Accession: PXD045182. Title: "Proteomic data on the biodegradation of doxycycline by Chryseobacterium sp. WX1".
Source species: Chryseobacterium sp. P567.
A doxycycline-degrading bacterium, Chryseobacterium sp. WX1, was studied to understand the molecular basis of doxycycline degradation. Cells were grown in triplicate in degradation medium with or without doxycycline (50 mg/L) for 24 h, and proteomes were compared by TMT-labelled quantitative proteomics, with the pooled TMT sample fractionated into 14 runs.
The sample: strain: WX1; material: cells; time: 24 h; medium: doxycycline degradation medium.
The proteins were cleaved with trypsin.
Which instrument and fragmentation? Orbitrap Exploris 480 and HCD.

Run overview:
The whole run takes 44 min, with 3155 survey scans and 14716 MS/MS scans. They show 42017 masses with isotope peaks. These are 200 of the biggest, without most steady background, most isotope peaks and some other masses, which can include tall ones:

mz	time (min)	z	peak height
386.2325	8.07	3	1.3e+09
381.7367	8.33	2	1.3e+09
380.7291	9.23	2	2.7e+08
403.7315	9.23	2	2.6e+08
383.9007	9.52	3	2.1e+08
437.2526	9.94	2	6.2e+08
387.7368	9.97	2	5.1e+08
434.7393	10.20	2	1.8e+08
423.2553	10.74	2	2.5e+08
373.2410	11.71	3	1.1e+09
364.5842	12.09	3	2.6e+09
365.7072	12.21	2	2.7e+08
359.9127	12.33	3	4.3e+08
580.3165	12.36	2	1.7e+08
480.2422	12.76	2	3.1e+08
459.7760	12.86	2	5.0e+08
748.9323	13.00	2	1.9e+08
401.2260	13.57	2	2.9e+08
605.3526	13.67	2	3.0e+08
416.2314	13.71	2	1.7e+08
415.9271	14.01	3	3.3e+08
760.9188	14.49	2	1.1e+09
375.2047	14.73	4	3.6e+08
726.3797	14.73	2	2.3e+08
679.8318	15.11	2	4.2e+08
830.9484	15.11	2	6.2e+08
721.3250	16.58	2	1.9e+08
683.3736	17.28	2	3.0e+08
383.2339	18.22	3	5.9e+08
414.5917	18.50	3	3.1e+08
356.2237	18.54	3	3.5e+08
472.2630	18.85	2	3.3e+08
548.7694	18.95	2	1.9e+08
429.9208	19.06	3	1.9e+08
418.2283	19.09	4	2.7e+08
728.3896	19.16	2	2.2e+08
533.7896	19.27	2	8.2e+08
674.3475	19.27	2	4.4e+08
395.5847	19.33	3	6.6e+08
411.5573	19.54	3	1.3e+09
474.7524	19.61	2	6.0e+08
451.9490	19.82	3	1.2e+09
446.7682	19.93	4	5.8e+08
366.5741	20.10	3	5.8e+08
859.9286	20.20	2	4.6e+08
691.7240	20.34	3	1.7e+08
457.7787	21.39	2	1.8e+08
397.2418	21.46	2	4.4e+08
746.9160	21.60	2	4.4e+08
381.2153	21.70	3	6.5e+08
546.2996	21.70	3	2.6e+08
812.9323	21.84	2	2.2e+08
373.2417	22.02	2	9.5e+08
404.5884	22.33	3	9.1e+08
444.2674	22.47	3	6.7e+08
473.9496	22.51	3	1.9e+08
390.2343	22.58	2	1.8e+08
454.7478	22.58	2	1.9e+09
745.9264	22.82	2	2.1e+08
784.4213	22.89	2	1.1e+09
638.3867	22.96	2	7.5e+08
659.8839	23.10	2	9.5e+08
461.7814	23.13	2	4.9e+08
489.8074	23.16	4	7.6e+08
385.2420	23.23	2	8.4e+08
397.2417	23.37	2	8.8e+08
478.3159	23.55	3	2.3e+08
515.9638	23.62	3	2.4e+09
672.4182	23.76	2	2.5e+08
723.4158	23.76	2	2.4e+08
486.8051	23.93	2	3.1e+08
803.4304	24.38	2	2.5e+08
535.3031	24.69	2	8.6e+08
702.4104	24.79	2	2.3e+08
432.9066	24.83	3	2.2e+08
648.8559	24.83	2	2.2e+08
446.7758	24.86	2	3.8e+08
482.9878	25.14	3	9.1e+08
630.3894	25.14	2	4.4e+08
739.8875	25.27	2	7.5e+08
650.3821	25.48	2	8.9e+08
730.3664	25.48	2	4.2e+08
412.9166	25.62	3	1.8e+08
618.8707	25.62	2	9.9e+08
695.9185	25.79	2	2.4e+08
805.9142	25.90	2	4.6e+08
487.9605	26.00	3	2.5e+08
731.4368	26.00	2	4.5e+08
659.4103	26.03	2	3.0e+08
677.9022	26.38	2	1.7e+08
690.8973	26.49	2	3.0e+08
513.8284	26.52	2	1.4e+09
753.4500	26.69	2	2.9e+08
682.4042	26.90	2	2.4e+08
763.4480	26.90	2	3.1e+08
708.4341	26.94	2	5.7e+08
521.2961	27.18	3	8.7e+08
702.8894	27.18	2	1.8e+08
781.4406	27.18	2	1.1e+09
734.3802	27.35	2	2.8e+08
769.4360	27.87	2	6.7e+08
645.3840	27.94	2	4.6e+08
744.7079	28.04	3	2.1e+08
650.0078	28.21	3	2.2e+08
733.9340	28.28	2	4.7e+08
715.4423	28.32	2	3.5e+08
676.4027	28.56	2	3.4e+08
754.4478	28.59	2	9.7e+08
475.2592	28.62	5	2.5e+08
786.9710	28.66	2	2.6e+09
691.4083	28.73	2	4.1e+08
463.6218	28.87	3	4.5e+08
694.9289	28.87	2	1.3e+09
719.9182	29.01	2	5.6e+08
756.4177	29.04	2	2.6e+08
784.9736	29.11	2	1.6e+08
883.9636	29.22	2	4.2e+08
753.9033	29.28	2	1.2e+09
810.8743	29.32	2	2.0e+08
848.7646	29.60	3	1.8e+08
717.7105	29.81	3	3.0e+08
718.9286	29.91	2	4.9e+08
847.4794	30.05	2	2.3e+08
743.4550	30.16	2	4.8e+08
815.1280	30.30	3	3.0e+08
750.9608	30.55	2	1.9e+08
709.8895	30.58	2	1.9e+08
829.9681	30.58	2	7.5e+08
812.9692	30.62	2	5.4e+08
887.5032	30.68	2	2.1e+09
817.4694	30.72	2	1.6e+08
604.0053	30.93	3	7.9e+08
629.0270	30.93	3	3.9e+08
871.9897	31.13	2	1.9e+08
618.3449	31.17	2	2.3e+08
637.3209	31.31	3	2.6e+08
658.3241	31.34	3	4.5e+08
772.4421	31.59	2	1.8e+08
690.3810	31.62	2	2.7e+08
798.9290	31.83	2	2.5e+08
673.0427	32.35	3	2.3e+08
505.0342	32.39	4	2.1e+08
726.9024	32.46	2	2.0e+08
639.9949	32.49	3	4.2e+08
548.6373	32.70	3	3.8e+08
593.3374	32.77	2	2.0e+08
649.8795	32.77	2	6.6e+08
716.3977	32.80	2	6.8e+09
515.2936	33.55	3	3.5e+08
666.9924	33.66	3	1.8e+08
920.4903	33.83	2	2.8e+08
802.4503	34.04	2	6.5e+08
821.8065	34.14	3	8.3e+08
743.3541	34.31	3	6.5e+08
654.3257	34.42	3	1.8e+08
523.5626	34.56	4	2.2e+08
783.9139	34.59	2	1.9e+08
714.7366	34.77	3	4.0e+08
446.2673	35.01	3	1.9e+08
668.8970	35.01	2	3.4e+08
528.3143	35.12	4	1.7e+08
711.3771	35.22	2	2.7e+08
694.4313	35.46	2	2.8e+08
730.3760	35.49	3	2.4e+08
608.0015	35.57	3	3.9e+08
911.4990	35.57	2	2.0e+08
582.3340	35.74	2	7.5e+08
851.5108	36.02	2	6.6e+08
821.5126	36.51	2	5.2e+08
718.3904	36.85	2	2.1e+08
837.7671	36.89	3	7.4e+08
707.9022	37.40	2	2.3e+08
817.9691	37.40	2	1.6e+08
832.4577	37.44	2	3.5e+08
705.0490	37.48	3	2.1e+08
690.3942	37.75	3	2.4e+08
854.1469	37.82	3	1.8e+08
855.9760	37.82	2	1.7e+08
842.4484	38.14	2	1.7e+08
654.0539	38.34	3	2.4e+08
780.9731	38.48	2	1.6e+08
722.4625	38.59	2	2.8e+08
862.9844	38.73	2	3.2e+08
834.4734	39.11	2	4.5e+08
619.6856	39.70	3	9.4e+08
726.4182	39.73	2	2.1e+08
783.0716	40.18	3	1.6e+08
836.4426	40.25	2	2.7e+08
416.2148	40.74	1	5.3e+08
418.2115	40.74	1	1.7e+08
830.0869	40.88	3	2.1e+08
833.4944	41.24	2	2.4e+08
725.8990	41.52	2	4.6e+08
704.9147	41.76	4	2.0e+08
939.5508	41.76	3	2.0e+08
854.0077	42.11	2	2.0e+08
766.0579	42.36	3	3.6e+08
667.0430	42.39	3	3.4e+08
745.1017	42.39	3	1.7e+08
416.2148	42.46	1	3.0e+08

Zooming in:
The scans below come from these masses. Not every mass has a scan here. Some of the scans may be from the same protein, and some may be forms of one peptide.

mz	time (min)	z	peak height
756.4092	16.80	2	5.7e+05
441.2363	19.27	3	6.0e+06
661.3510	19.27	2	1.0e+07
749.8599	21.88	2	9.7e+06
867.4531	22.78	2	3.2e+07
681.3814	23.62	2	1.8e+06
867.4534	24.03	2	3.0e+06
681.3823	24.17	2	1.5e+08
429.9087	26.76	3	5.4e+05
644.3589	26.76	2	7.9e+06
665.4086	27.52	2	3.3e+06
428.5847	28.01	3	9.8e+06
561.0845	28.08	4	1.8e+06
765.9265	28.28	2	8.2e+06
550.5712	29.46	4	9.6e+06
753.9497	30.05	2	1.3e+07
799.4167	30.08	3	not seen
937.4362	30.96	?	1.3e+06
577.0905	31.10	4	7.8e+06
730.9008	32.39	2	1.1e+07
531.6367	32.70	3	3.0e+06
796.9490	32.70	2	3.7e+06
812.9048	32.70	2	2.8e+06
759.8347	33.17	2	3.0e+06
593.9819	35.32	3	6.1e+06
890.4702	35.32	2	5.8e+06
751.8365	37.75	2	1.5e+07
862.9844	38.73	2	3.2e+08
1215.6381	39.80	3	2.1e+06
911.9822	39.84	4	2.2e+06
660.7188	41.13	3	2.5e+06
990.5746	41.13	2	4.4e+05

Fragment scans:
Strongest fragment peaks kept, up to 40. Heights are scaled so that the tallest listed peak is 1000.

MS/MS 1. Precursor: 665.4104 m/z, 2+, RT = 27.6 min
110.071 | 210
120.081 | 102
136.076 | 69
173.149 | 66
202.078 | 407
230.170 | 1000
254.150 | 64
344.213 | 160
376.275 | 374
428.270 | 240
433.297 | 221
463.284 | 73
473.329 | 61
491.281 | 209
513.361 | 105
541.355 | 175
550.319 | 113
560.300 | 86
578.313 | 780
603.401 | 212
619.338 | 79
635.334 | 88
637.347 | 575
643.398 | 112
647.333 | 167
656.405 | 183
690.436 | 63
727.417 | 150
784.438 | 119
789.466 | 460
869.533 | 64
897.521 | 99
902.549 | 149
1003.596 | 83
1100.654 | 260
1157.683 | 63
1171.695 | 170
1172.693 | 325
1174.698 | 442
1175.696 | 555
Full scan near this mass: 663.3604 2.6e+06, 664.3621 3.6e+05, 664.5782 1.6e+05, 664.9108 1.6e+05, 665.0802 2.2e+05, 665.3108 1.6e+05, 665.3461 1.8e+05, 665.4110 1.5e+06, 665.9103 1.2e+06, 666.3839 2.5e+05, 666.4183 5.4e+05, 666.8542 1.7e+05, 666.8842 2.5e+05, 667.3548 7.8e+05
Ions assigned:
376.275 y1 +K[TMT6plex]
433.297 y2 +G
603.401 y4 +GI
789.466 y6 +GE
902.549 y7 +I
1003.596 y8 +T
428.270 b2 +[TMT6plex]-PT
541.355 b3 +I
727.417 b5 +GE
784.438 b6 +G
897.521 b7 +I
513.361 a3
869.533 a7
656.405 prec-H2O^2+
230.170 tag ion
Best hit: [TMT6plex]-PTIGEGIGK[TMT6plex] (0.95)
Source protein: TonB-dependent receptor (EU348_19675, A0A411DSE0, Chryseobacterium indologenes)

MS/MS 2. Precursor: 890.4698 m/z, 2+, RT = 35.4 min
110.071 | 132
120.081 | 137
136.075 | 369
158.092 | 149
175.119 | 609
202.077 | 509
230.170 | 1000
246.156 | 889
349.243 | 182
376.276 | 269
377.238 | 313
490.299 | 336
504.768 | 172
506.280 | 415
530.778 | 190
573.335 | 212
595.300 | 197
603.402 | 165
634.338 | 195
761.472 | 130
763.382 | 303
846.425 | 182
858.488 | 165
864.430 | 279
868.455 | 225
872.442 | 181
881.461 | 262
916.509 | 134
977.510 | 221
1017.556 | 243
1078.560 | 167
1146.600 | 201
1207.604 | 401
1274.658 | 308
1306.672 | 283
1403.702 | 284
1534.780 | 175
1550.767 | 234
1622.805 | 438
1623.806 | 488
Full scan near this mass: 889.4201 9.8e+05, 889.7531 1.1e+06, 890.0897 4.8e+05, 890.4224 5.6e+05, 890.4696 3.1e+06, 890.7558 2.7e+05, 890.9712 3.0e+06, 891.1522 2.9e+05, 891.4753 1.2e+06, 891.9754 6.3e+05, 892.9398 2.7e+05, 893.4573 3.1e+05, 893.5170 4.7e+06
Ions assigned:
175.119 y1 +R
246.156 y2 +A
573.335 y5 +VVE
916.509 y8 +LTQ[Deamidated]
1017.556 y9 +T
1146.600 y10 +E
1274.658 y11 +Q
1403.702 y12 +E
377.238 b1 +[TMT6plex]-F
506.280 b2 +E
634.338 b3 +Q
763.382 b4 +E
864.430 b5 +T
977.510 b6 +L
1078.560 b7 +T
1207.604 b8 +Q[Deamidated]
1306.672 b9 +V
1534.780 b11 +VE
158.092 y1-NH3
846.425 b5-H2O
349.243 a1
881.461 prec-H2O^2+
120.081 immonium F
230.170 tag ion
Best hit: [TMT6plex]-FEQETLTQ[Deamidated]VVEAR (0.99)
Source protein: LemA family protein (EU348_13980, A0A411DPE2, Chryseobacterium indologenes)

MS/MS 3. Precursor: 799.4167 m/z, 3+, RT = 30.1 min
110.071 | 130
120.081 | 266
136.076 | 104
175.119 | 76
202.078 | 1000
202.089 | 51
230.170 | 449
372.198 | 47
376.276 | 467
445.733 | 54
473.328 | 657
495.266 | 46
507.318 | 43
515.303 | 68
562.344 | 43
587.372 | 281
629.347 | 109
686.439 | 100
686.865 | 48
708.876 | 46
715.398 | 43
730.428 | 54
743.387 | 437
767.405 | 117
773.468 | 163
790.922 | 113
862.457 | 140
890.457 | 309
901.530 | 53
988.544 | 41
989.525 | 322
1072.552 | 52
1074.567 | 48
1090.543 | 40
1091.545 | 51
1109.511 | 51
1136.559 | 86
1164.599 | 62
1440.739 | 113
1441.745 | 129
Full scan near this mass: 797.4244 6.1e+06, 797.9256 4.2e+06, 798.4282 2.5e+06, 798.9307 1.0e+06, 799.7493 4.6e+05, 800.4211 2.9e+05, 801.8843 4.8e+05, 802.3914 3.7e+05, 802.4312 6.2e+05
Ions assigned: none
Best hit: unknown

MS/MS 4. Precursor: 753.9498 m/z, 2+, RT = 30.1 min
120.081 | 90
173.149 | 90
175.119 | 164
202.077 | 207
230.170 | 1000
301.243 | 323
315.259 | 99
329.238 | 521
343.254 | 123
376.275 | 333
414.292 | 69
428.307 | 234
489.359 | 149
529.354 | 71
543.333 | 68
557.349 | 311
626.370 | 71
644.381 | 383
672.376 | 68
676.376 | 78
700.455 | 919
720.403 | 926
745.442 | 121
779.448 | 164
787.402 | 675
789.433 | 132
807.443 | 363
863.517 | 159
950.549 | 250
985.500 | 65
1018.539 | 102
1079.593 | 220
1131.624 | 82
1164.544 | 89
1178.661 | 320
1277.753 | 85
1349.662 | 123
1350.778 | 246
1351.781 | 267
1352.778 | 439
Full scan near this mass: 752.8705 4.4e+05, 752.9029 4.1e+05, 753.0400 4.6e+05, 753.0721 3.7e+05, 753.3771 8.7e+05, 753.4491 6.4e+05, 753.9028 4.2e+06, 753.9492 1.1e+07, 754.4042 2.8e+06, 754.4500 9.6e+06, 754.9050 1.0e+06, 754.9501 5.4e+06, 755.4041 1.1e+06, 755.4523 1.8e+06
Ions assigned:
376.275 y1 +K[TMT6plex]
489.359 y2 +L
700.455 y4 +PN
863.517 y5 +Y
950.549 y6 +S
1079.593 y7 +E
1178.661 y8 +V
329.238 b1 +[TMT6plex]-V
428.307 b2 +V
557.349 b3 +E
644.381 b4 +S
807.443 b5 +Y
1018.539 b7 +PN
1131.624 b8 +L
626.370 b4-H2O
789.433 b5-H2O
301.243 a1
529.354 a3
779.448 a5
745.442 prec-NH3^2+
230.170 tag ion
Best hit: [TMT6plex]-VVESYPNLK[TMT6plex] (0.99)
Source protein: LemA family protein (EU348_13980, A0A411DPE2, Chryseobacterium indologenes)

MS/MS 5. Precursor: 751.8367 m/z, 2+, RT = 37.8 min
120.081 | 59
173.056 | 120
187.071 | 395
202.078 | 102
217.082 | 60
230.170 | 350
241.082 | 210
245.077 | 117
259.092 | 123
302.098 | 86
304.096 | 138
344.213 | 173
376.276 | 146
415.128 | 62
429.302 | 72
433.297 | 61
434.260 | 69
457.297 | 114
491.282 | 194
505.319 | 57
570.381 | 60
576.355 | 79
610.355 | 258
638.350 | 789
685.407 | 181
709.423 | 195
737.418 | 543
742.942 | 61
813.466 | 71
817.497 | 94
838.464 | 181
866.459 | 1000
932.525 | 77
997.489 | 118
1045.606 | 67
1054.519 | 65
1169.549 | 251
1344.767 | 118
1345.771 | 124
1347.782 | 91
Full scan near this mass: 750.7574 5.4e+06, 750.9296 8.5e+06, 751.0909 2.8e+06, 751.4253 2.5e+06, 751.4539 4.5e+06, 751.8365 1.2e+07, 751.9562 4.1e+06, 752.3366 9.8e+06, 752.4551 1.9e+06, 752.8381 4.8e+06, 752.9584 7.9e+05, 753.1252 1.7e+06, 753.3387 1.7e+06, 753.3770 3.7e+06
Ions assigned:
434.260 b2 +[TMT6plex]-GF
491.282 b3 +G
638.350 b4 +F
737.418 b5 +V
866.459 b6 +E
1054.519 b8 +MG
1169.549 b9 +D
187.071 y2-H2O
610.355 a4
709.423 a5
838.464 a6
173.056 internal GD
217.082 internal DE-CO
241.082 internal EE-H2O
245.077 internal DE
259.092 internal EE
302.098 internal GDE
304.096 internal MGD
120.081 immonium F
230.170 tag ion
Best hit: [TMT6plex]-GFGFVEMGDEEG (0.99)
Source protein: RNA-binding protein (EU348_21585, A0A411DTJ1, Chryseobacterium indologenes)

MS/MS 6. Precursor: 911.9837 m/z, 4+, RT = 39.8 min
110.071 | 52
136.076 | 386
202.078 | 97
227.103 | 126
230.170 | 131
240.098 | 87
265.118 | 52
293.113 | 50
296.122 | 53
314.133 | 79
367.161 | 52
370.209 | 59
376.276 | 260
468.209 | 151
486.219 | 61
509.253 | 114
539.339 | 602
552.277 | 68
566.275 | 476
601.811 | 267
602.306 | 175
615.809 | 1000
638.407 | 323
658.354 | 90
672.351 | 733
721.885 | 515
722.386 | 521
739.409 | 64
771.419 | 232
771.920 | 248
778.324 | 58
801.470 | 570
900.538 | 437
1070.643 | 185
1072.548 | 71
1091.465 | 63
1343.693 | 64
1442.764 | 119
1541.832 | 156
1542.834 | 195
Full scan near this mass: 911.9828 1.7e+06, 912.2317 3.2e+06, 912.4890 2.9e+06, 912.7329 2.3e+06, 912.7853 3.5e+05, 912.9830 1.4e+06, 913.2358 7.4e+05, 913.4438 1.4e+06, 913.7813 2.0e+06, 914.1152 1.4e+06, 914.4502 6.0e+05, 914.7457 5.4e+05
Ions assigned:
376.276 y1 +K[TMT6plex]
539.339 y2 +Y
638.407 y3 +V
801.470 y4 +Y
900.538 y5 +V
1070.643 y7 +GI
739.409 b4
370.209 b4^2+
509.253 b6^2+ +YD
566.275 b7^2+ +N
615.809 b8^2+ +V
1343.693 b9 +L
672.351 b9^2+
1442.764 b10 +V
721.885 b10^2+
1541.832 b11 +V
771.419 b11^2+
722.386 b4-NH3
227.103 internal PE
265.118 internal TY
293.113 internal YE
296.122 internal PES-H2O
314.133 internal PES
486.219 internal PESAT
110.071 immonium H
136.076 immonium Y
230.170 tag ion
771.920 b11^2+ isotope
1542.834 b11 isotope
Best hit: [TMT6plex]-FPQHYDNVLVVPESATYEQQGIVYVYK[TMT6plex] (0.99)
Source protein: Efflux RND transporter periplasmic adaptor subunit (EU348_22140, A0A411DTL4, Chryseobacterium indologenes)

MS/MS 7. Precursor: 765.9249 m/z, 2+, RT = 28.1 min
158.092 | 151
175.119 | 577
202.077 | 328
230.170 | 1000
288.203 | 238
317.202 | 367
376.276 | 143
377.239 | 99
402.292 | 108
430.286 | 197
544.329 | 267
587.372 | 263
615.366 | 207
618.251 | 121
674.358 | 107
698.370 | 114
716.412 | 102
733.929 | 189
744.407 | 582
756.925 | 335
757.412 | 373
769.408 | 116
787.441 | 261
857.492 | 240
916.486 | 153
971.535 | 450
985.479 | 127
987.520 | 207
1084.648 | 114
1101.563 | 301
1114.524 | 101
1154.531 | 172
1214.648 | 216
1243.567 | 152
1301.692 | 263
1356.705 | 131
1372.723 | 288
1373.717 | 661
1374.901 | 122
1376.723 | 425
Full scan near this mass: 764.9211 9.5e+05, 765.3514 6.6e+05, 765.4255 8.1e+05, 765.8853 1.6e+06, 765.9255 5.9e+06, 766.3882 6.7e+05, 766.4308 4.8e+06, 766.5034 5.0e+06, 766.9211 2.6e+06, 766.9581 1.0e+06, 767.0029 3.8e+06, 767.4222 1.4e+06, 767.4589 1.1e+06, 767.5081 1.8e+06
Ions assigned:
175.119 y1 +R
674.358 y6
787.441 y7 +L
916.486 y8 +E
987.520 y9 +A
1101.563 y10 +N
1214.648 y11 +L
317.202 b1 +[TMT6plex]-S
430.286 b2 +L
544.329 b3 +N
615.366 b4 +A
744.407 b5 +E
857.492 b6 +L
971.535 b7 +N
158.092 y1-NH3
402.292 a2
587.372 a4
716.412 a5
756.925 prec-H2O^2+
757.412 prec-NH3^2+
230.170 tag ion
Best hit: [TMT6plex]-SLNAELNISNAR (0.99)
Source protein: Efflux transporter outer membrane subunit (EG352_02415, A0A1Z3VZU9, Chryseobacterium indologenes)

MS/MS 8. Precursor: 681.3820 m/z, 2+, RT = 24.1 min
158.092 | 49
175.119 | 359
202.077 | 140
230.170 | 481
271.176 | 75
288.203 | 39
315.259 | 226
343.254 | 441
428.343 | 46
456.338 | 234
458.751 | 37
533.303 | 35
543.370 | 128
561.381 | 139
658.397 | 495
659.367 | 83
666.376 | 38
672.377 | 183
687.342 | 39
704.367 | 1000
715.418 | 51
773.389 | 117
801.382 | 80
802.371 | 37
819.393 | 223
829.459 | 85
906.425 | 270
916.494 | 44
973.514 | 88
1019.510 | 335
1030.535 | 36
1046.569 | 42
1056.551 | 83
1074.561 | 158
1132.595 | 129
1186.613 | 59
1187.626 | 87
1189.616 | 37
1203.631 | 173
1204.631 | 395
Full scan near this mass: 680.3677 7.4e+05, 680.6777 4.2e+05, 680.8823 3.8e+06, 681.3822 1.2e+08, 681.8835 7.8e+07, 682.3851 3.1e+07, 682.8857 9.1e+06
Ions assigned:
175.119 y1 +R
288.203 y2 +I
533.303 y5 +SGT
704.367 y7 +GN
819.393 y8 +N[Deamidated]
906.425 y9 +S
1019.510 y10 +L
343.254 b1 +[TMT6plex]-L
456.338 b2 +L
543.370 b3 +S
658.397 b4 +N[Deamidated]
715.418 b5 +G
829.459 b6 +N
916.494 b7 +S
973.514 b8 +G
1074.561 b9 +T
158.092 y1-NH3
271.176 y2-NH3
687.342 y7-NH3
801.382 y8-H2O
802.371 y8-NH3
1056.551 b9-H2O
315.259 a1
428.343 a2
1046.569 a9
672.377 prec-H2O^2+
230.170 tag ion
Best hit: [TMT6plex]-LLSN[Deamidated]GNSGTIR (0.99)
Source protein: Efflux RND transporter periplasmic adaptor subunit (EU348_22140, A0A411DTL4, Chryseobacterium indologenes)

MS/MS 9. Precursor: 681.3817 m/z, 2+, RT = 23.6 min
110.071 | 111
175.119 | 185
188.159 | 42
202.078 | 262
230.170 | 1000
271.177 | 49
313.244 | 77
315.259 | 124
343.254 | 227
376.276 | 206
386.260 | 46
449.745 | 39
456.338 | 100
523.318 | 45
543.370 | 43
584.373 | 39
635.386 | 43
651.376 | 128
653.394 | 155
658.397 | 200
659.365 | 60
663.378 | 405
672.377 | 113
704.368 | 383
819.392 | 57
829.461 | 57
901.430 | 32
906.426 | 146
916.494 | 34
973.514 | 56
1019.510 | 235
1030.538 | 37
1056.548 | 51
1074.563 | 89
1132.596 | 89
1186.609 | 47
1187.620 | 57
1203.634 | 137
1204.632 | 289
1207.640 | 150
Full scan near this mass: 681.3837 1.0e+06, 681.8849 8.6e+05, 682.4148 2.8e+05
The same precursor as scan 8. Shared peaks include that scan's b7, b8, b9, y1, y7, y8, y9 and y10.
Ions assigned:
175.119 y1 +R
704.368 y7
819.392 y8 +N[Deamidated]
906.426 y9 +S
1019.510 y10 +L
343.254 b1 +[TMT6plex]-L
456.338 b2 +L
543.370 b3 +S
658.397 b4 +N[Deamidated]
829.461 b6 +GN
916.494 b7 +S
973.514 b8 +G
1074.563 b9 +T
271.177 y2-NH3
1056.548 b9-H2O
315.259 a1
672.377 prec-H2O^2+
230.170 tag ion
Best hit: [TMT6plex]-LLSN[Deamidated]GNSGTIR (0.99)
Source protein: Efflux RND transporter periplasmic adaptor subunit (EU348_22140, A0A411DTL4, Chryseobacterium indologenes)

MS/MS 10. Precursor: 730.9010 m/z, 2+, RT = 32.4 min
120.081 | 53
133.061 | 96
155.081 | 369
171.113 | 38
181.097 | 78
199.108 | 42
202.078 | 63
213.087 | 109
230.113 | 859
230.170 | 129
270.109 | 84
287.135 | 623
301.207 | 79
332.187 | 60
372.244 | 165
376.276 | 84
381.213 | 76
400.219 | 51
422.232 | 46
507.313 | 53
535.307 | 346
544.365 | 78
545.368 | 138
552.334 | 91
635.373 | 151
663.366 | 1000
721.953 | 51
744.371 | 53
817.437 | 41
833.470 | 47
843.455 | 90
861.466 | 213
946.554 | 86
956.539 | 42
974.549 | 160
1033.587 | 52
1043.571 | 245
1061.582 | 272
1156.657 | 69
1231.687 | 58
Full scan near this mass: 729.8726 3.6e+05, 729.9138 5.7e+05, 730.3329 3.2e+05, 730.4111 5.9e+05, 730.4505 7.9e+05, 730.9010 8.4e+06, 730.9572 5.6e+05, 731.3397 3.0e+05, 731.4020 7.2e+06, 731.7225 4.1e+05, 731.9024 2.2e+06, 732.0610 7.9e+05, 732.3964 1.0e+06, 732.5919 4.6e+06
Ions assigned:
133.061 y1 +N
230.113 y2 +P
287.135 y3 +G
400.219 y4 +I
301.207 b1 +[TMT6plex]-A
372.244 b2 +A
535.307 b3 +Y
663.366 b4 +Q
861.466 b6 +PT
974.549 b7 +L
1061.582 b8 +S
1231.687 b10 +IG
213.087 y2-NH3
270.109 y3-NH3
843.455 b6-H2O
956.539 b7-H2O
1043.571 b8-H2O
1156.657 b9-H2O
507.313 a3
635.373 a4
833.470 a6
946.554 a7
1033.587 a8
155.081 internal GP
171.113 internal IG
181.097 internal PT-H2O
199.108 internal PT
230.170 tag ion
Best hit: [TMT6plex]-AAYQPTLSIGPN (0.99)
Source protein: Efflux transporter outer membrane subunit (EG352_02415, A0A1Z3VZU9, Chryseobacterium indologenes)

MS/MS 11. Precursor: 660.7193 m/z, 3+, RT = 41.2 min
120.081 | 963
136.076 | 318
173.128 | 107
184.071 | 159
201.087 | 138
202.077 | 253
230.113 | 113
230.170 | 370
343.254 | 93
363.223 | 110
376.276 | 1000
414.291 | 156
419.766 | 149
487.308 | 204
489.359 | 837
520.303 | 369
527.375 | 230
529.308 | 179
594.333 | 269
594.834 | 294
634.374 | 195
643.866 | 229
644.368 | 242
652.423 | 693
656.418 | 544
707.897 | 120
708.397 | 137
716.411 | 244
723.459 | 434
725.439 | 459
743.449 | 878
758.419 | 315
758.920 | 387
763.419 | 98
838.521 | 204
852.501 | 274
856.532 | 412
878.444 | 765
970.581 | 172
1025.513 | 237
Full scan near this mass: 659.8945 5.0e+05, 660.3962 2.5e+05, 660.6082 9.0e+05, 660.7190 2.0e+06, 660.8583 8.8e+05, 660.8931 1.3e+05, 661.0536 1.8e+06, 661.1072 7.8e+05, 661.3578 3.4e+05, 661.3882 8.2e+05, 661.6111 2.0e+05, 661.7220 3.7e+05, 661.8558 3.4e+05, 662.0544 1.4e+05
Ions assigned:
376.276 y1 +K[TMT6plex]
489.359 y2 +L
652.423 y3 +Y
723.459 y4 +A
852.501 y5 +E
343.254 b1 +[TMT6plex]-I
414.291 b2 +A
527.375 b3 +L
656.418 b4 +E
743.449 b5 +S
856.532 b6 +I
970.581 b7 +N
725.439 b5-H2O
838.521 b6-H2O
201.087 internal AE
136.076 immonium Y
230.170 tag ion
Best hit: [TMT6plex]-IALESINSAEAYLK[TMT6plex] (0.99)
Source protein: Efflux transporter outer membrane subunit (EG352_02415, A0A1Z3VZU9, Chryseobacterium indologenes)

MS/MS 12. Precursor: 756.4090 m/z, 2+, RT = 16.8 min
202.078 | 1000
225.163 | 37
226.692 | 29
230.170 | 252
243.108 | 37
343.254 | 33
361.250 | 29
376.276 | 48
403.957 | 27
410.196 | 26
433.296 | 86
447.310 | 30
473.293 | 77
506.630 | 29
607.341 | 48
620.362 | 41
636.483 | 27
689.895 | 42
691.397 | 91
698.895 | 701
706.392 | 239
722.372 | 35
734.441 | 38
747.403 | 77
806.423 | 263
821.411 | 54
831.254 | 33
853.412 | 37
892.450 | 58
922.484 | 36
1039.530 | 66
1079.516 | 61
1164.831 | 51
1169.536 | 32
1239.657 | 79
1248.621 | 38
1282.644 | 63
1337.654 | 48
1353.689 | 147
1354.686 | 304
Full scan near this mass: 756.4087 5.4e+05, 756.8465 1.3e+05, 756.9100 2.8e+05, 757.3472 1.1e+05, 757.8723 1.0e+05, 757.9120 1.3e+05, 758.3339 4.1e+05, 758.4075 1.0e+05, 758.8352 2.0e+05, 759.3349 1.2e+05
Ions assigned:
376.276 y1 +K[TMT6plex]
433.296 y2 +G
706.392 y5 +GSE
821.411 y6 +D
892.450 y7 +A
1039.530 y8 +F
698.895 y9^2+ +K[TMT6plex]
473.293 b2 +DK[TMT6plex]
620.362 b3 +F
691.397 b4 +A
806.423 b5 +D
1079.516 b8 +GSE
689.895 y9-H2O^2+
747.403 prec-H2O^2+
230.170 tag ion
Best hit: DK[TMT6plex]FADGSEGK[TMT6plex] (0.99)
Source protein: M13 family peptidase (EU348_16580, A0A411DQR6, Chryseobacterium indologenes)

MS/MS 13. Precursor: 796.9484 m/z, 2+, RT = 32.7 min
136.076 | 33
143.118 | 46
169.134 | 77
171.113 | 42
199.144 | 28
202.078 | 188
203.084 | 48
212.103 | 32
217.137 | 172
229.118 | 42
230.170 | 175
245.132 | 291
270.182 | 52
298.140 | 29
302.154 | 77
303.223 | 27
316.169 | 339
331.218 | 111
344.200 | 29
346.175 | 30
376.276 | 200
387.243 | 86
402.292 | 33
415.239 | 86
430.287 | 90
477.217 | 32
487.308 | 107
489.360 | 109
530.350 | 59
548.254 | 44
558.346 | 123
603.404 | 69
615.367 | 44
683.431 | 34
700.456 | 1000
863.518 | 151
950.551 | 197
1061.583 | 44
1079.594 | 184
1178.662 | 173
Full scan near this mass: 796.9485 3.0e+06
Compared with scan 4, this peptide measures about 86.00 Da heavier. Recurring here: scan 4's y1, y2, y4, y5, y6, y7 and y8. Moved by the same mass: scan 4's b1 to 415.239 (b4 here).
Ions assigned:
376.276 y1 +K[TMT6plex]
489.360 y2 +L
603.404 y3 +N
700.456 y4 +P
863.518 y5 +Y
950.551 y6 +S
1079.594 y7 +E
1178.662 y8 +V
245.132 b2 +LM
316.169 b3 +A
415.239 b4 +V
683.431 y4-NH3
1061.583 y7-H2O
217.137 a2
387.243 a4
143.118 internal AV-CO
171.113 internal AV
199.144 internal VV
203.084 internal MA
212.103 internal PN
229.118 internal VE
270.182 internal AVV
302.154 internal MAV
136.076 immonium Y
230.170 tag ion
Best hit: LMAVVESYPNLK[TMT6plex] (0.99)
Source protein: LemA family protein (EU348_13980, A0A411DPE2, Chryseobacterium indologenes)

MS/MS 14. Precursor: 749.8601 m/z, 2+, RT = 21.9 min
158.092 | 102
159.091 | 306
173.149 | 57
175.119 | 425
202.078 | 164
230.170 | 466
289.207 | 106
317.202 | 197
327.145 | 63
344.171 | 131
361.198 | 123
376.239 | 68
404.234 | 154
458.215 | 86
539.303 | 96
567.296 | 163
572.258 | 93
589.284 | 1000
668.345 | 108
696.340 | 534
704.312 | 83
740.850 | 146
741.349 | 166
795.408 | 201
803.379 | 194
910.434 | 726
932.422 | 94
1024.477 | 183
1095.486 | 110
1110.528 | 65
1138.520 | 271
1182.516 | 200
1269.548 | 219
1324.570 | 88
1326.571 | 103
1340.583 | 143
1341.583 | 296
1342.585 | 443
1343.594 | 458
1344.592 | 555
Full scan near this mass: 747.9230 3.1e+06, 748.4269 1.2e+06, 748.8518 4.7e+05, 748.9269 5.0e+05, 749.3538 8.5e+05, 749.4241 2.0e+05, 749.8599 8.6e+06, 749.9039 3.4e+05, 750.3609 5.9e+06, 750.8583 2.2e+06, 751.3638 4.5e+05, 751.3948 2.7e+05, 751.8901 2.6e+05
Ions assigned:
175.119 y1 +R
361.198 y2 +W
589.284 y4 +NN
704.312 y5 +N[Deamidated]
803.379 y6 +V
932.422 y7 +E
1095.486 y8 +Y
1182.516 y9 +S
317.202 b1 +[TMT6plex]-S
404.234 b2 +S
567.296 b3 +Y
696.340 b4 +E
795.408 b5 +V
910.434 b6 +N[Deamidated]
1024.477 b7 +N
1138.520 b8 +N
158.092 y1-NH3
344.171 y2-NH3
458.215 y3-NH3
572.258 y4-NH3
289.207 a1
376.239 a2
539.303 a3
668.345 a4
1110.528 a8
740.850 prec-H2O^2+
741.349 prec-NH3^2+
159.091 immonium W
230.170 tag ion
Best hit: [TMT6plex]-SSYEVN[Deamidated]NNWR (0.99)
Source protein: TonB-dependent receptor (EU348_19675, A0A411DSE0, Chryseobacterium indologenes)

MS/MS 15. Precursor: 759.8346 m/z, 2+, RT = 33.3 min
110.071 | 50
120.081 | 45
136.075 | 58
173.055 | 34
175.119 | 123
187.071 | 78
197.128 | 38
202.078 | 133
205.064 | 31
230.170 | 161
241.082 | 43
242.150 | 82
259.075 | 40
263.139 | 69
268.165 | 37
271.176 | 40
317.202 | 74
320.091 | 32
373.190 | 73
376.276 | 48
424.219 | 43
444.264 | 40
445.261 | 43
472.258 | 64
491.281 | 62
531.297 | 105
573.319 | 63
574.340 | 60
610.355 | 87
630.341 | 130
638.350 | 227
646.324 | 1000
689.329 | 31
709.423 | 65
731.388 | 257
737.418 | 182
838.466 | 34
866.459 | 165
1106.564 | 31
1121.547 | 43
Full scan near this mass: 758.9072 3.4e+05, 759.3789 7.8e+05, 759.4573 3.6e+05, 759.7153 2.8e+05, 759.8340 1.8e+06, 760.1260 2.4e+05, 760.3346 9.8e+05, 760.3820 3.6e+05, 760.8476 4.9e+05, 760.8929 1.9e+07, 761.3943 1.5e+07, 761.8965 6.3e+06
Relative to scan 5, this peptide measures about 16.00 Da heavier. The peaks in common include that scan's b3, b4, b5 and b6.
Ions assigned:
491.281 b3 +[TMT6plex]-GFG
638.350 b4 +F
737.418 b5 +V
866.459 b6 +E
187.071 y2-H2O
1121.547 b9-CH4SO
610.355 a4
709.423 a5
838.466 a6
120.081 immonium F
230.170 tag ion
Best hit: [TMT6plex]-GFGFVEM[Oxidation]GDEEG (0.70)
Source protein: RNA-binding protein (EU348_21585, A0A411DTJ1, Chryseobacterium indologenes), if the peptide is right

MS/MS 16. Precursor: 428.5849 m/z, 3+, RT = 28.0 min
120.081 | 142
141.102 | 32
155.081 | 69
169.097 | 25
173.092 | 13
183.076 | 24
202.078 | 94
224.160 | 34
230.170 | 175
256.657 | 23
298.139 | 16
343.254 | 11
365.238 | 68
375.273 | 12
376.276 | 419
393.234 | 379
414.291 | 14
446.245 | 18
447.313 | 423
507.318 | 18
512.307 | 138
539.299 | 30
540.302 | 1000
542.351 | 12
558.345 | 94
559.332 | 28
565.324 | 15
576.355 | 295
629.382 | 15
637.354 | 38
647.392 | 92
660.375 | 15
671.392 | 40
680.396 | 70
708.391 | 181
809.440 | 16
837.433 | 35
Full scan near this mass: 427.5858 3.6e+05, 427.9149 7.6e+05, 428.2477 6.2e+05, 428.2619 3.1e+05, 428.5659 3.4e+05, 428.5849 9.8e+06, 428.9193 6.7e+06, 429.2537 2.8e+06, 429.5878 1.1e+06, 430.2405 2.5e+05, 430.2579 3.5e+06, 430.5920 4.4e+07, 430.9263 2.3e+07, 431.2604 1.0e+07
Ions assigned:
376.276 y1 +K[TMT6plex]
447.313 y2 +A
224.160 y2^2+
576.355 y3 +E
647.392 y4 +A
393.234 b1 +[TMT6plex]-Y
540.302 b2 +F
637.354 b3 +P
708.391 b4 +A
837.433 b5 +E
558.345 y3-H2O
559.332 y3-NH3
629.382 y4-H2O
365.238 a1
512.307 a2
680.396 a4
809.440 a5
141.102 internal PA-CO
169.097 internal PA
298.139 internal PAE
120.081 immonium F
230.170 tag ion
Best hit: [TMT6plex]-YFPAEAK[TMT6plex] (0.99)
Source protein: M13 family peptidase (EU348_16580, A0A411DQR6, Chryseobacterium indologenes)

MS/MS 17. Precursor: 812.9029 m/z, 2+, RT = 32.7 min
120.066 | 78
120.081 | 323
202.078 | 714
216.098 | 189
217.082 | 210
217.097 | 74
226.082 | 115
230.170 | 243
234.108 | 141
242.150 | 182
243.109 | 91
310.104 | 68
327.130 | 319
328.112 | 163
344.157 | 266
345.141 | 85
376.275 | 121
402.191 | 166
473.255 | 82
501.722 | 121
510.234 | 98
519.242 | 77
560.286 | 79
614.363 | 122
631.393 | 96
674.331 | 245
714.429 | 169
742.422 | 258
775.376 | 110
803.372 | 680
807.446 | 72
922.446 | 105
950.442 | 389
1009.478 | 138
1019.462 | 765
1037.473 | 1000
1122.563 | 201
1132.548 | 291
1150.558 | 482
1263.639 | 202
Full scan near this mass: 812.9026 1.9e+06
Ions assigned: none
Best hit: unknown

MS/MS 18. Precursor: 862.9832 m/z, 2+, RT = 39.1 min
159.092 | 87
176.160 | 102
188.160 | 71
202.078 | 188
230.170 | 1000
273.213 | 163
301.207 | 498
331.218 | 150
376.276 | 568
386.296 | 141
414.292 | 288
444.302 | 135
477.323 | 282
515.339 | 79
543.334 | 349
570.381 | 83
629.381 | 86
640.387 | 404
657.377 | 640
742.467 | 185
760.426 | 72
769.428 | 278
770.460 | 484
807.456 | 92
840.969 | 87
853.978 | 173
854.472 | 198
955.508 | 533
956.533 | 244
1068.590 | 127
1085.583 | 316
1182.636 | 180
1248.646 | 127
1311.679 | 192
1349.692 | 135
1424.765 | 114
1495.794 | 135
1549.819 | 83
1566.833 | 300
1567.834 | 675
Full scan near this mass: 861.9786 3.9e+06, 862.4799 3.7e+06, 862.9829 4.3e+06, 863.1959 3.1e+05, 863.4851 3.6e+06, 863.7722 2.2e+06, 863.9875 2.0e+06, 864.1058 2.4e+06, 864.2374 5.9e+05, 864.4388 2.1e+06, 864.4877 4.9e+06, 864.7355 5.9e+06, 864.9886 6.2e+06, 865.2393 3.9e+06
Ions assigned:
376.276 y1 +K[TMT6plex]
477.323 y2 +T
640.387 y3 +Y
769.428 y4 +E
955.508 y5 +W
1068.590 y6 +I
1182.636 y7 +N
1311.679 y8 +E
1424.765 y9 +I
301.207 b1 +[TMT6plex]-A
414.292 b2 +I
543.334 b3 +E
657.377 b4 +N
770.460 b5 +I
956.533 b6 +W
1085.583 b7 +E
1248.646 b8 +Y
1349.692 b9 +T
273.213 a1
386.296 a2
515.339 a3
629.381 a4
742.467 a5
853.978 prec-H2O^2+
854.472 prec-NH3^2+
159.092 immonium W
230.170 tag ion
Best hit: [TMT6plex]-AIENIWEYTK[TMT6plex] (0.99)
Source protein: Phenylacetate-CoA oxygenase subunit PaaI (paaI, A0A411DSI0, Chryseobacterium indologenes)

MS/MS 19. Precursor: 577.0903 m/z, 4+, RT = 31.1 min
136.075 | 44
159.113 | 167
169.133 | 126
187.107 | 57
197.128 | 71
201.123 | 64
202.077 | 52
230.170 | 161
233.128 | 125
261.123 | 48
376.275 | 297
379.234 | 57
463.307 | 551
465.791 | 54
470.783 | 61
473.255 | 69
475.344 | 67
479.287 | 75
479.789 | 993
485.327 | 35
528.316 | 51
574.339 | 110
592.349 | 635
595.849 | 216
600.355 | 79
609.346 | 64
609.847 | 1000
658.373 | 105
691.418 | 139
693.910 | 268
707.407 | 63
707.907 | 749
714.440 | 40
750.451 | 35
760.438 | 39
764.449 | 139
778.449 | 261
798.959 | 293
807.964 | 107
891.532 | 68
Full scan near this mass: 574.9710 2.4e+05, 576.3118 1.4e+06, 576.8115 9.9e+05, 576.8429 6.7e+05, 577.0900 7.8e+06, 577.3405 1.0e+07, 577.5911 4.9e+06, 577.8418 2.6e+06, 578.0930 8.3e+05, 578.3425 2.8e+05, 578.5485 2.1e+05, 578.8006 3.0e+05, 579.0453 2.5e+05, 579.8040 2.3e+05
Ions assigned:
376.275 y1 +K[TMT6plex]
463.307 y2 +S
592.349 y3 +E
691.418 y4 +V
778.449 y5 +S
891.532 y6 +I
473.255 b2 +[TMT6plex]-QD
479.789 b5^2+ +GAK[TMT6plex]
528.316 b6^2+ +P
609.847 b7^2+ +Y
658.373 b8^2+ +P
707.907 b9^2+ +V
764.449 b10^2+ +I
807.964 b11^2+ +S
574.339 y3-H2O
760.438 y5-H2O
470.783 b5-H2O^2+
798.959 b11-H2O^2+
159.113 internal SV-CO
169.133 internal PV-CO
187.107 internal SV
197.128 internal PV
201.123 internal IS
233.128 internal PY-CO
261.123 internal PY
136.075 immonium Y
230.170 tag ion
Best hit: [TMT6plex]-QDGAK[TMT6plex]PYPVISVESK[TMT6plex] (0.99)
Source protein: Efflux RND transporter periplasmic adaptor subunit (EU348_22140, A0A411DTL4, Chryseobacterium indologenes)

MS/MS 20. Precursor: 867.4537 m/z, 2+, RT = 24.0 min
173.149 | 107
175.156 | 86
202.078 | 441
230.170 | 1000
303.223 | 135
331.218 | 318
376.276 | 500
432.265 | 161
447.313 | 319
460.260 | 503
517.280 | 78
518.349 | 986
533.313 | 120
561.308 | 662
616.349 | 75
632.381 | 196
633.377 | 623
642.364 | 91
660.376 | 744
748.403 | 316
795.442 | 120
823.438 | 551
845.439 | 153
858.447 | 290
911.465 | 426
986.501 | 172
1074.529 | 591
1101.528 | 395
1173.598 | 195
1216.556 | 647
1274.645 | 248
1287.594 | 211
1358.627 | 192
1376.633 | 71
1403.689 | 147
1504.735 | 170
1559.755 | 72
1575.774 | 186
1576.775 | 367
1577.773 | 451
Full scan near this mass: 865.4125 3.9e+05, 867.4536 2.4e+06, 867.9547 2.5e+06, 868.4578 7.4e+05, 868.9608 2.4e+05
Ions assigned:
376.276 y1 +K[TMT6plex]
447.313 y2 +A
518.349 y3 +A
633.377 y4 +D
748.403 y5 +N[Deamidated]
911.465 y6 +Y
1074.529 y7 +Y
1173.598 y8 +V
1274.645 y9 +T
1403.689 y10 +E
331.218 b1 +[TMT6plex]-T
460.260 b2 +E
561.308 b3 +T
660.376 b4 +V
823.438 b5 +Y
986.501 b6 +Y
1101.528 b7 +N[Deamidated]
1216.556 b8 +D
1287.594 b9 +A
1358.627 b10 +A
616.349 y4-NH3
642.364 b4-H2O
303.223 a1
432.265 a2
533.313 a3
632.381 a4
795.442 a5
858.447 prec-H2O^2+
230.170 tag ion
Best hit: [TMT6plex]-TETVYYN[Deamidated]DAAK[TMT6plex] (0.99)
Source protein: LemA family protein (EU348_13980, A0A411DPE2, Chryseobacterium indologenes)

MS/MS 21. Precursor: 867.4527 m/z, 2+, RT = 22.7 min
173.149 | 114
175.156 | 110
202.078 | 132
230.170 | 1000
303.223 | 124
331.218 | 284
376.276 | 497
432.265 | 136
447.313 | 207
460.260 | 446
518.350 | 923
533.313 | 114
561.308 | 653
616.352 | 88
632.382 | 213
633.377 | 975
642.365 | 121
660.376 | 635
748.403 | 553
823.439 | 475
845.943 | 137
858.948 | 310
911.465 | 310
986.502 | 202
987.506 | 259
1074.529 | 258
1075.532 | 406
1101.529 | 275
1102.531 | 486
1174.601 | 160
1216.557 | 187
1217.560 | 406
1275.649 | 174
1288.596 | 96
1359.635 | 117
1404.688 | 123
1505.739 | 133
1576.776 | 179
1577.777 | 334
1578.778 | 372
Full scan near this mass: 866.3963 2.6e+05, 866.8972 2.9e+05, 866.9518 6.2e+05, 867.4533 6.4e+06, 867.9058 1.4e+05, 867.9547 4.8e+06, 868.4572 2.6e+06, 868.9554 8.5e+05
The same precursor as scan 20. Shared peaks include that scan's b8, y1, y2, y3, y4, y5, y6 and y7.
Ions assigned:
376.276 y1 +K[TMT6plex]
447.313 y2 +A
518.350 y3 +A
633.377 y4 +D
748.403 y5 +N[Deamidated]
911.465 y6 +Y
1074.529 y7 +Y
331.218 b1 +[TMT6plex]-T
460.260 b2 +E
561.308 b3 +T
660.376 b4 +V
823.439 b5 +Y
986.502 b6 +Y
1101.529 b7 +N[Deamidated]
1216.557 b8 +D
616.352 y4-NH3
642.365 b4-H2O
303.223 a1
432.265 a2
533.313 a3
632.382 a4
858.948 prec-NH3^2+
230.170 tag ion
Best hit: [TMT6plex]-TETVYYN[Deamidated]DAAK[TMT6plex] (0.99)
Source protein: LemA family protein (EU348_13980, A0A411DPE2, Chryseobacterium indologenes)

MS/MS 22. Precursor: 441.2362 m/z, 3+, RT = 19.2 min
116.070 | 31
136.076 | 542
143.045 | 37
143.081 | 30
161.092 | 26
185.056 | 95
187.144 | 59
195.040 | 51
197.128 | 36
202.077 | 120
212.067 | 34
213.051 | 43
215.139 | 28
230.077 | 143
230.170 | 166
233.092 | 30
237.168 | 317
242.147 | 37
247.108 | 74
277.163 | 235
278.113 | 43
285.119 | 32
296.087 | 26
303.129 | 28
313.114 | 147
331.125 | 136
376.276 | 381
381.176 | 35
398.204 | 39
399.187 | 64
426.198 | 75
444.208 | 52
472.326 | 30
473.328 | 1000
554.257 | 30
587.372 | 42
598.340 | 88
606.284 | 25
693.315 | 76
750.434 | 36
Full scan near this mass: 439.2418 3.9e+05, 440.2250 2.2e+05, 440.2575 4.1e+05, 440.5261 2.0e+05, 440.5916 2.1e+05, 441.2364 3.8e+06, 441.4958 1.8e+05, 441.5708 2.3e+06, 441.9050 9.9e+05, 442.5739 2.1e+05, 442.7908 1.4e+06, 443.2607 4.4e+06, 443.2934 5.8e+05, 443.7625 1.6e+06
Ions assigned:
376.276 y1 +K[TMT6plex]
473.328 y2 +P
237.168 y2^2+
587.372 y3 +N
750.434 y4 +Y
230.077 b2 +DN
331.125 b3 +T
444.208 b4 +L
212.067 b2-H2O
213.051 b2-NH3
313.114 b3-H2O
426.198 b4-H2O
554.257 b5-H2O
303.129 a3
187.144 internal TL-CO
197.128 internal TL-H2O
215.139 internal TL
278.113 internal YN
136.076 immonium Y
230.170 tag ion
Best hit: DNTLQYNPK[TMT6plex] (0.99)
Source protein: M13 family peptidase (EU348_16580, A0A411DQR6, Chryseobacterium indologenes)

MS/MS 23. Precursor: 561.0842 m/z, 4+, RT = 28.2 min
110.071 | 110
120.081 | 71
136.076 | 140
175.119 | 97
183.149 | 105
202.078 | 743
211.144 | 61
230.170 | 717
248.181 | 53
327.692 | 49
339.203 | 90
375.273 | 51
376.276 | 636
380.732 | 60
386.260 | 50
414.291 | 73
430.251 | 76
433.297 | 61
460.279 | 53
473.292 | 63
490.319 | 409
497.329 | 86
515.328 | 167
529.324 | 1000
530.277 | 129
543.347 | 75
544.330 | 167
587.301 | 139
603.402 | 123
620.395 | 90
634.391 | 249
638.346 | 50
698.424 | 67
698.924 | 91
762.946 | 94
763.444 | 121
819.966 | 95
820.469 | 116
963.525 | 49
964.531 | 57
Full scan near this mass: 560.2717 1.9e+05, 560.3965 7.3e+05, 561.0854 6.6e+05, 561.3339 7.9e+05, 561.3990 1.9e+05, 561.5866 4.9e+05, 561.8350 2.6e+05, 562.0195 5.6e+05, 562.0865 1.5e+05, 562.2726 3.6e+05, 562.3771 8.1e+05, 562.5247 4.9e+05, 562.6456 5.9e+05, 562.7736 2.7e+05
Ions assigned:
376.276 y1 +K[TMT6plex]
490.319 y2 +N
603.402 y3 +L
530.277 b3 +[TMT6plex]-NAD
587.301 b4 +G
529.324 b6^2+ +IK[TMT6plex]
634.391 b8^2+ +PI
698.424 b9^2+ +Q
762.946 b10^2+ +E
819.966 b11^2+ +N
473.292 y2-NH3
183.149 internal PI-CO
211.144 internal PI
339.203 internal PIQ
230.170 tag ion
698.924 b9^2+ isotope
763.444 b10^2+ isotope
820.469 b11^2+ isotope
Best hit: [TMT6plex]-NADGIK[TMT6plex]PIQENLNK[TMT6plex] (0.99)
Source protein: M13 family peptidase (EU348_16580, A0A411DQR6, Chryseobacterium indologenes)

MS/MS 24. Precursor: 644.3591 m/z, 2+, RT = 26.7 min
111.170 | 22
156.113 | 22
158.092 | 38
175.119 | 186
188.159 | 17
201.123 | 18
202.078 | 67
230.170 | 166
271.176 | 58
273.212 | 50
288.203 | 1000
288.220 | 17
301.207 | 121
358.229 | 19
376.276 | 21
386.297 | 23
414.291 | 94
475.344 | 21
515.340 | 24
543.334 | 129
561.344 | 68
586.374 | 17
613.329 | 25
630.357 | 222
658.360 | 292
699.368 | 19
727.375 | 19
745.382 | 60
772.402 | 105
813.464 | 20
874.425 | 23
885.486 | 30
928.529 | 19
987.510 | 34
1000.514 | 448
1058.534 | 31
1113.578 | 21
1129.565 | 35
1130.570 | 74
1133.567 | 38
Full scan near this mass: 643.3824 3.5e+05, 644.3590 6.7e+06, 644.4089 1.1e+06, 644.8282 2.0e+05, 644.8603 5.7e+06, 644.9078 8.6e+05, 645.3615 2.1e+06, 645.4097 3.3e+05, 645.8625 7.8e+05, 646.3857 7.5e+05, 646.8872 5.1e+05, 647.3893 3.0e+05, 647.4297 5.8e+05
Ions assigned:
175.119 y1 +R
288.203 y2 +I
630.357 y5 +NLD
745.382 y6 +N[Deamidated]
874.425 y7 +E
987.510 y8 +L
301.207 b1 +[TMT6plex]-A
414.291 b2 +L
543.334 b3 +E
658.360 b4 +N[Deamidated]
772.402 b5 +N
885.486 b6 +L
1000.514 b7 +D
158.092 y1-NH3
271.176 y2-NH3
613.329 y5-NH3
727.375 y6-H2O
273.212 a1
386.297 a2
515.340 a3
230.170 tag ion
Best hit: [TMT6plex]-ALEN[Deamidated]NLDIR (0.99)
Source protein: Efflux transporter outer membrane subunit (EG352_02415, A0A1Z3VZU9, Chryseobacterium indologenes)

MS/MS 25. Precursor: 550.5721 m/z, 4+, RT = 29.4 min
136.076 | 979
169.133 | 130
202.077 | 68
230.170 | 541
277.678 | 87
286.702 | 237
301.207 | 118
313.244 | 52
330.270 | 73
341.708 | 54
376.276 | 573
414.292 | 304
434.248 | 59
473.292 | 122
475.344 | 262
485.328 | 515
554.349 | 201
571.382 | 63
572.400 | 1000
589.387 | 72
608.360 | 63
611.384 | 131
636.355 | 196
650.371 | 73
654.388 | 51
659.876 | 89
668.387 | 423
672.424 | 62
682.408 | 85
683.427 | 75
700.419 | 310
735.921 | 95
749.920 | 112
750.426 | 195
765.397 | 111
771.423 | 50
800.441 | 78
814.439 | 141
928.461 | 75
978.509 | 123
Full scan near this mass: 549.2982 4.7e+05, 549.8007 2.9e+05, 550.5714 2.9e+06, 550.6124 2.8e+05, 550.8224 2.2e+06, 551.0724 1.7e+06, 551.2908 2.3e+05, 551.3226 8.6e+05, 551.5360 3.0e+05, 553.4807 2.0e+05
Ions assigned:
376.276 y1 +K[TMT6plex]
475.344 y2 +V
572.400 y3 +P
286.702 y3^2+
611.384 y6^2+ +K[TMT6plex]YE
750.426 y8^2+ +YD
301.207 b1 +[TMT6plex]-A
414.292 b2 +L
485.328 b3 +A
700.419 b5 +SQ
978.509 b7 +YD
668.387 b8^2+ +K[TMT6plex]
749.920 b9^2+ +Y
814.439 b10^2+ +E
683.427 y4-H2O
554.349 b4-H2O
682.408 b5-H2O
659.876 b8-NH3^2+
672.424 a5
473.292 internal DK[TMT6plex]
636.355 internal YDK[TMT6plex]
650.371 internal K[TMT6plex]YE
765.397 internal DK[TMT6plex]YE
136.076 immonium Y
230.170 tag ion
Best hit: [TMT6plex]-ALASQYDK[TMT6plex]YEPVK[TMT6plex] (0.99)
Source protein: M13 family peptidase (EU348_16580, A0A411DQR6, Chryseobacterium indologenes)

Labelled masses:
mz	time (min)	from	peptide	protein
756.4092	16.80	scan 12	DK[TMT6plex]FADGSEGK[TMT6plex]	M13 family peptidase (A0A411DQR6)
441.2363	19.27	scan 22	DNTLQYNPK[TMT6plex]	M13 family peptidase (A0A411DQR6)
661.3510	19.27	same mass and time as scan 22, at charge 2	DNTLQYNPK[TMT6plex]	M13 family peptidase (A0A411DQR6)
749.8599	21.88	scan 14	[TMT6plex]-SSYEVN[Deamidated]NNWR	TonB-dependent receptor (A0A411DSE0)
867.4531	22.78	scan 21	[TMT6plex]-TETVYYN[Deamidated]DAAK[TMT6plex]	LemA family protein (A0A411DPE2)
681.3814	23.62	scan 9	[TMT6plex]-LLSN[Deamidated]GNSGTIR	Efflux RND transporter periplasmic adaptor subunit (A0A411DTL4)
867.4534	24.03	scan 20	[TMT6plex]-TETVYYN[Deamidated]DAAK[TMT6plex]	LemA family protein (A0A411DPE2)
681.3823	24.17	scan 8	[TMT6plex]-LLSN[Deamidated]GNSGTIR	Efflux RND transporter periplasmic adaptor subunit (A0A411DTL4)
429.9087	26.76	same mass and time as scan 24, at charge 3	[TMT6plex]-ALEN[Deamidated]NLDIR	Efflux transporter outer membrane subunit (A0A1Z3VZU9)
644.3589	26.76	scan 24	[TMT6plex]-ALEN[Deamidated]NLDIR	Efflux transporter outer membrane subunit (A0A1Z3VZU9)
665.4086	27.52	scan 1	[TMT6plex]-PTIGEGIGK[TMT6plex]	TonB-dependent receptor (A0A411DSE0)
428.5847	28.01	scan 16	[TMT6plex]-YFPAEAK[TMT6plex]	M13 family peptidase (A0A411DQR6)
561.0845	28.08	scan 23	[TMT6plex]-NADGIK[TMT6plex]PIQENLNK[TMT6plex]	M13 family peptidase (A0A411DQR6)
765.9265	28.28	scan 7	[TMT6plex]-SLNAELNISNAR	Efflux transporter outer membrane subunit (A0A1Z3VZU9)
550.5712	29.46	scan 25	[TMT6plex]-ALASQYDK[TMT6plex]YEPVK[TMT6plex]	M13 family peptidase (A0A411DQR6)
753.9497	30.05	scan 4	[TMT6plex]-VVESYPNLK[TMT6plex]	LemA family protein (A0A411DPE2)
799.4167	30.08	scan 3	no label	-
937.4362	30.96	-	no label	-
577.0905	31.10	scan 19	[TMT6plex]-QDGAK[TMT6plex]PYPVISVESK[TMT6plex]	Efflux RND transporter periplasmic adaptor subunit (A0A411DTL4)
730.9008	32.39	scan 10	[TMT6plex]-AAYQPTLSIGPN	Efflux transporter outer membrane subunit (A0A1Z3VZU9)
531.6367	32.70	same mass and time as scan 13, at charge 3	LMAVVESYPNLK[TMT6plex]	LemA family protein (A0A411DPE2)
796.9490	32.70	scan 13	LMAVVESYPNLK[TMT6plex]	LemA family protein (A0A411DPE2)
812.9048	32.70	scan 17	no label	-
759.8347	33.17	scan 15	[TMT6plex]-GFGFVEM[Oxidation]GDEEG (uncertain)	RNA-binding protein (A0A411DTJ1), if the peptide is right
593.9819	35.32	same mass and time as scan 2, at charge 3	[TMT6plex]-FEQETLTQ[Deamidated]VVEAR	LemA family protein (A0A411DPE2)
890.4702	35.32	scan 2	[TMT6plex]-FEQETLTQ[Deamidated]VVEAR	LemA family protein (A0A411DPE2)
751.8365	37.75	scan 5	[TMT6plex]-GFGFVEMGDEEG	RNA-binding protein (A0A411DTJ1)
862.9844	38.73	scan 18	[TMT6plex]-AIENIWEYTK[TMT6plex]	paaI
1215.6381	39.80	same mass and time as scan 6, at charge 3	[TMT6plex]-FPQHYDNVLVVPESATYEQQGIVYVYK[TMT6plex]	Efflux RND transporter periplasmic adaptor subunit (A0A411DTL4)
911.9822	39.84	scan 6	[TMT6plex]-FPQHYDNVLVVPESATYEQQGIVYVYK[TMT6plex]	Efflux RND transporter periplasmic adaptor subunit (A0A411DTL4)
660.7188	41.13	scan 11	[TMT6plex]-IALESINSAEAYLK[TMT6plex]	Efflux transporter outer membrane subunit (A0A1Z3VZU9)
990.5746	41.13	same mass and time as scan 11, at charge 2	[TMT6plex]-IALESINSAEAYLK[TMT6plex]	Efflux transporter outer membrane subunit (A0A1Z3VZU9)

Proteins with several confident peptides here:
- Scans 1 and 14: 2 peptides of TonB-dependent receptor (EU348_19675, A0A411DSE0, Chryseobacterium indologenes). These scans cover residues 269-277 and 652-661 of its 704 residues.
- Scans 2, 4, 13, 20 and 21: 4 peptides of LemA family protein (EU348_13980, A0A411DPE2, Chryseobacterium indologenes). These scans cover residues 72-84, 119-130 and 151-161 of its 201 residues.
- Scans 6, 8, 9 and 19: 3 peptides of Efflux RND transporter periplasmic adaptor subunit (EU348_22140, A0A411DTL4, Chryseobacterium indologenes). These scans cover residues 25-39 and 292-329 of its 395 residues.
- Scans 7, 10, 11 and 24: 4 peptides of Efflux transporter outer membrane subunit (EG352_02415, A0A1Z3VZU9, Chryseobacterium indologenes). These scans cover residues 75-97, 101-112 and 441-452 of its 471 residues.
- Scans 12, 16, 22, 23 and 25: 5 peptides of M13 family peptidase (EU348_16580, A0A411DQR6, Chryseobacterium indologenes). These scans cover residues 98-107, 123-136, 248-256, 372-378 and 558-570 of its 685 residues.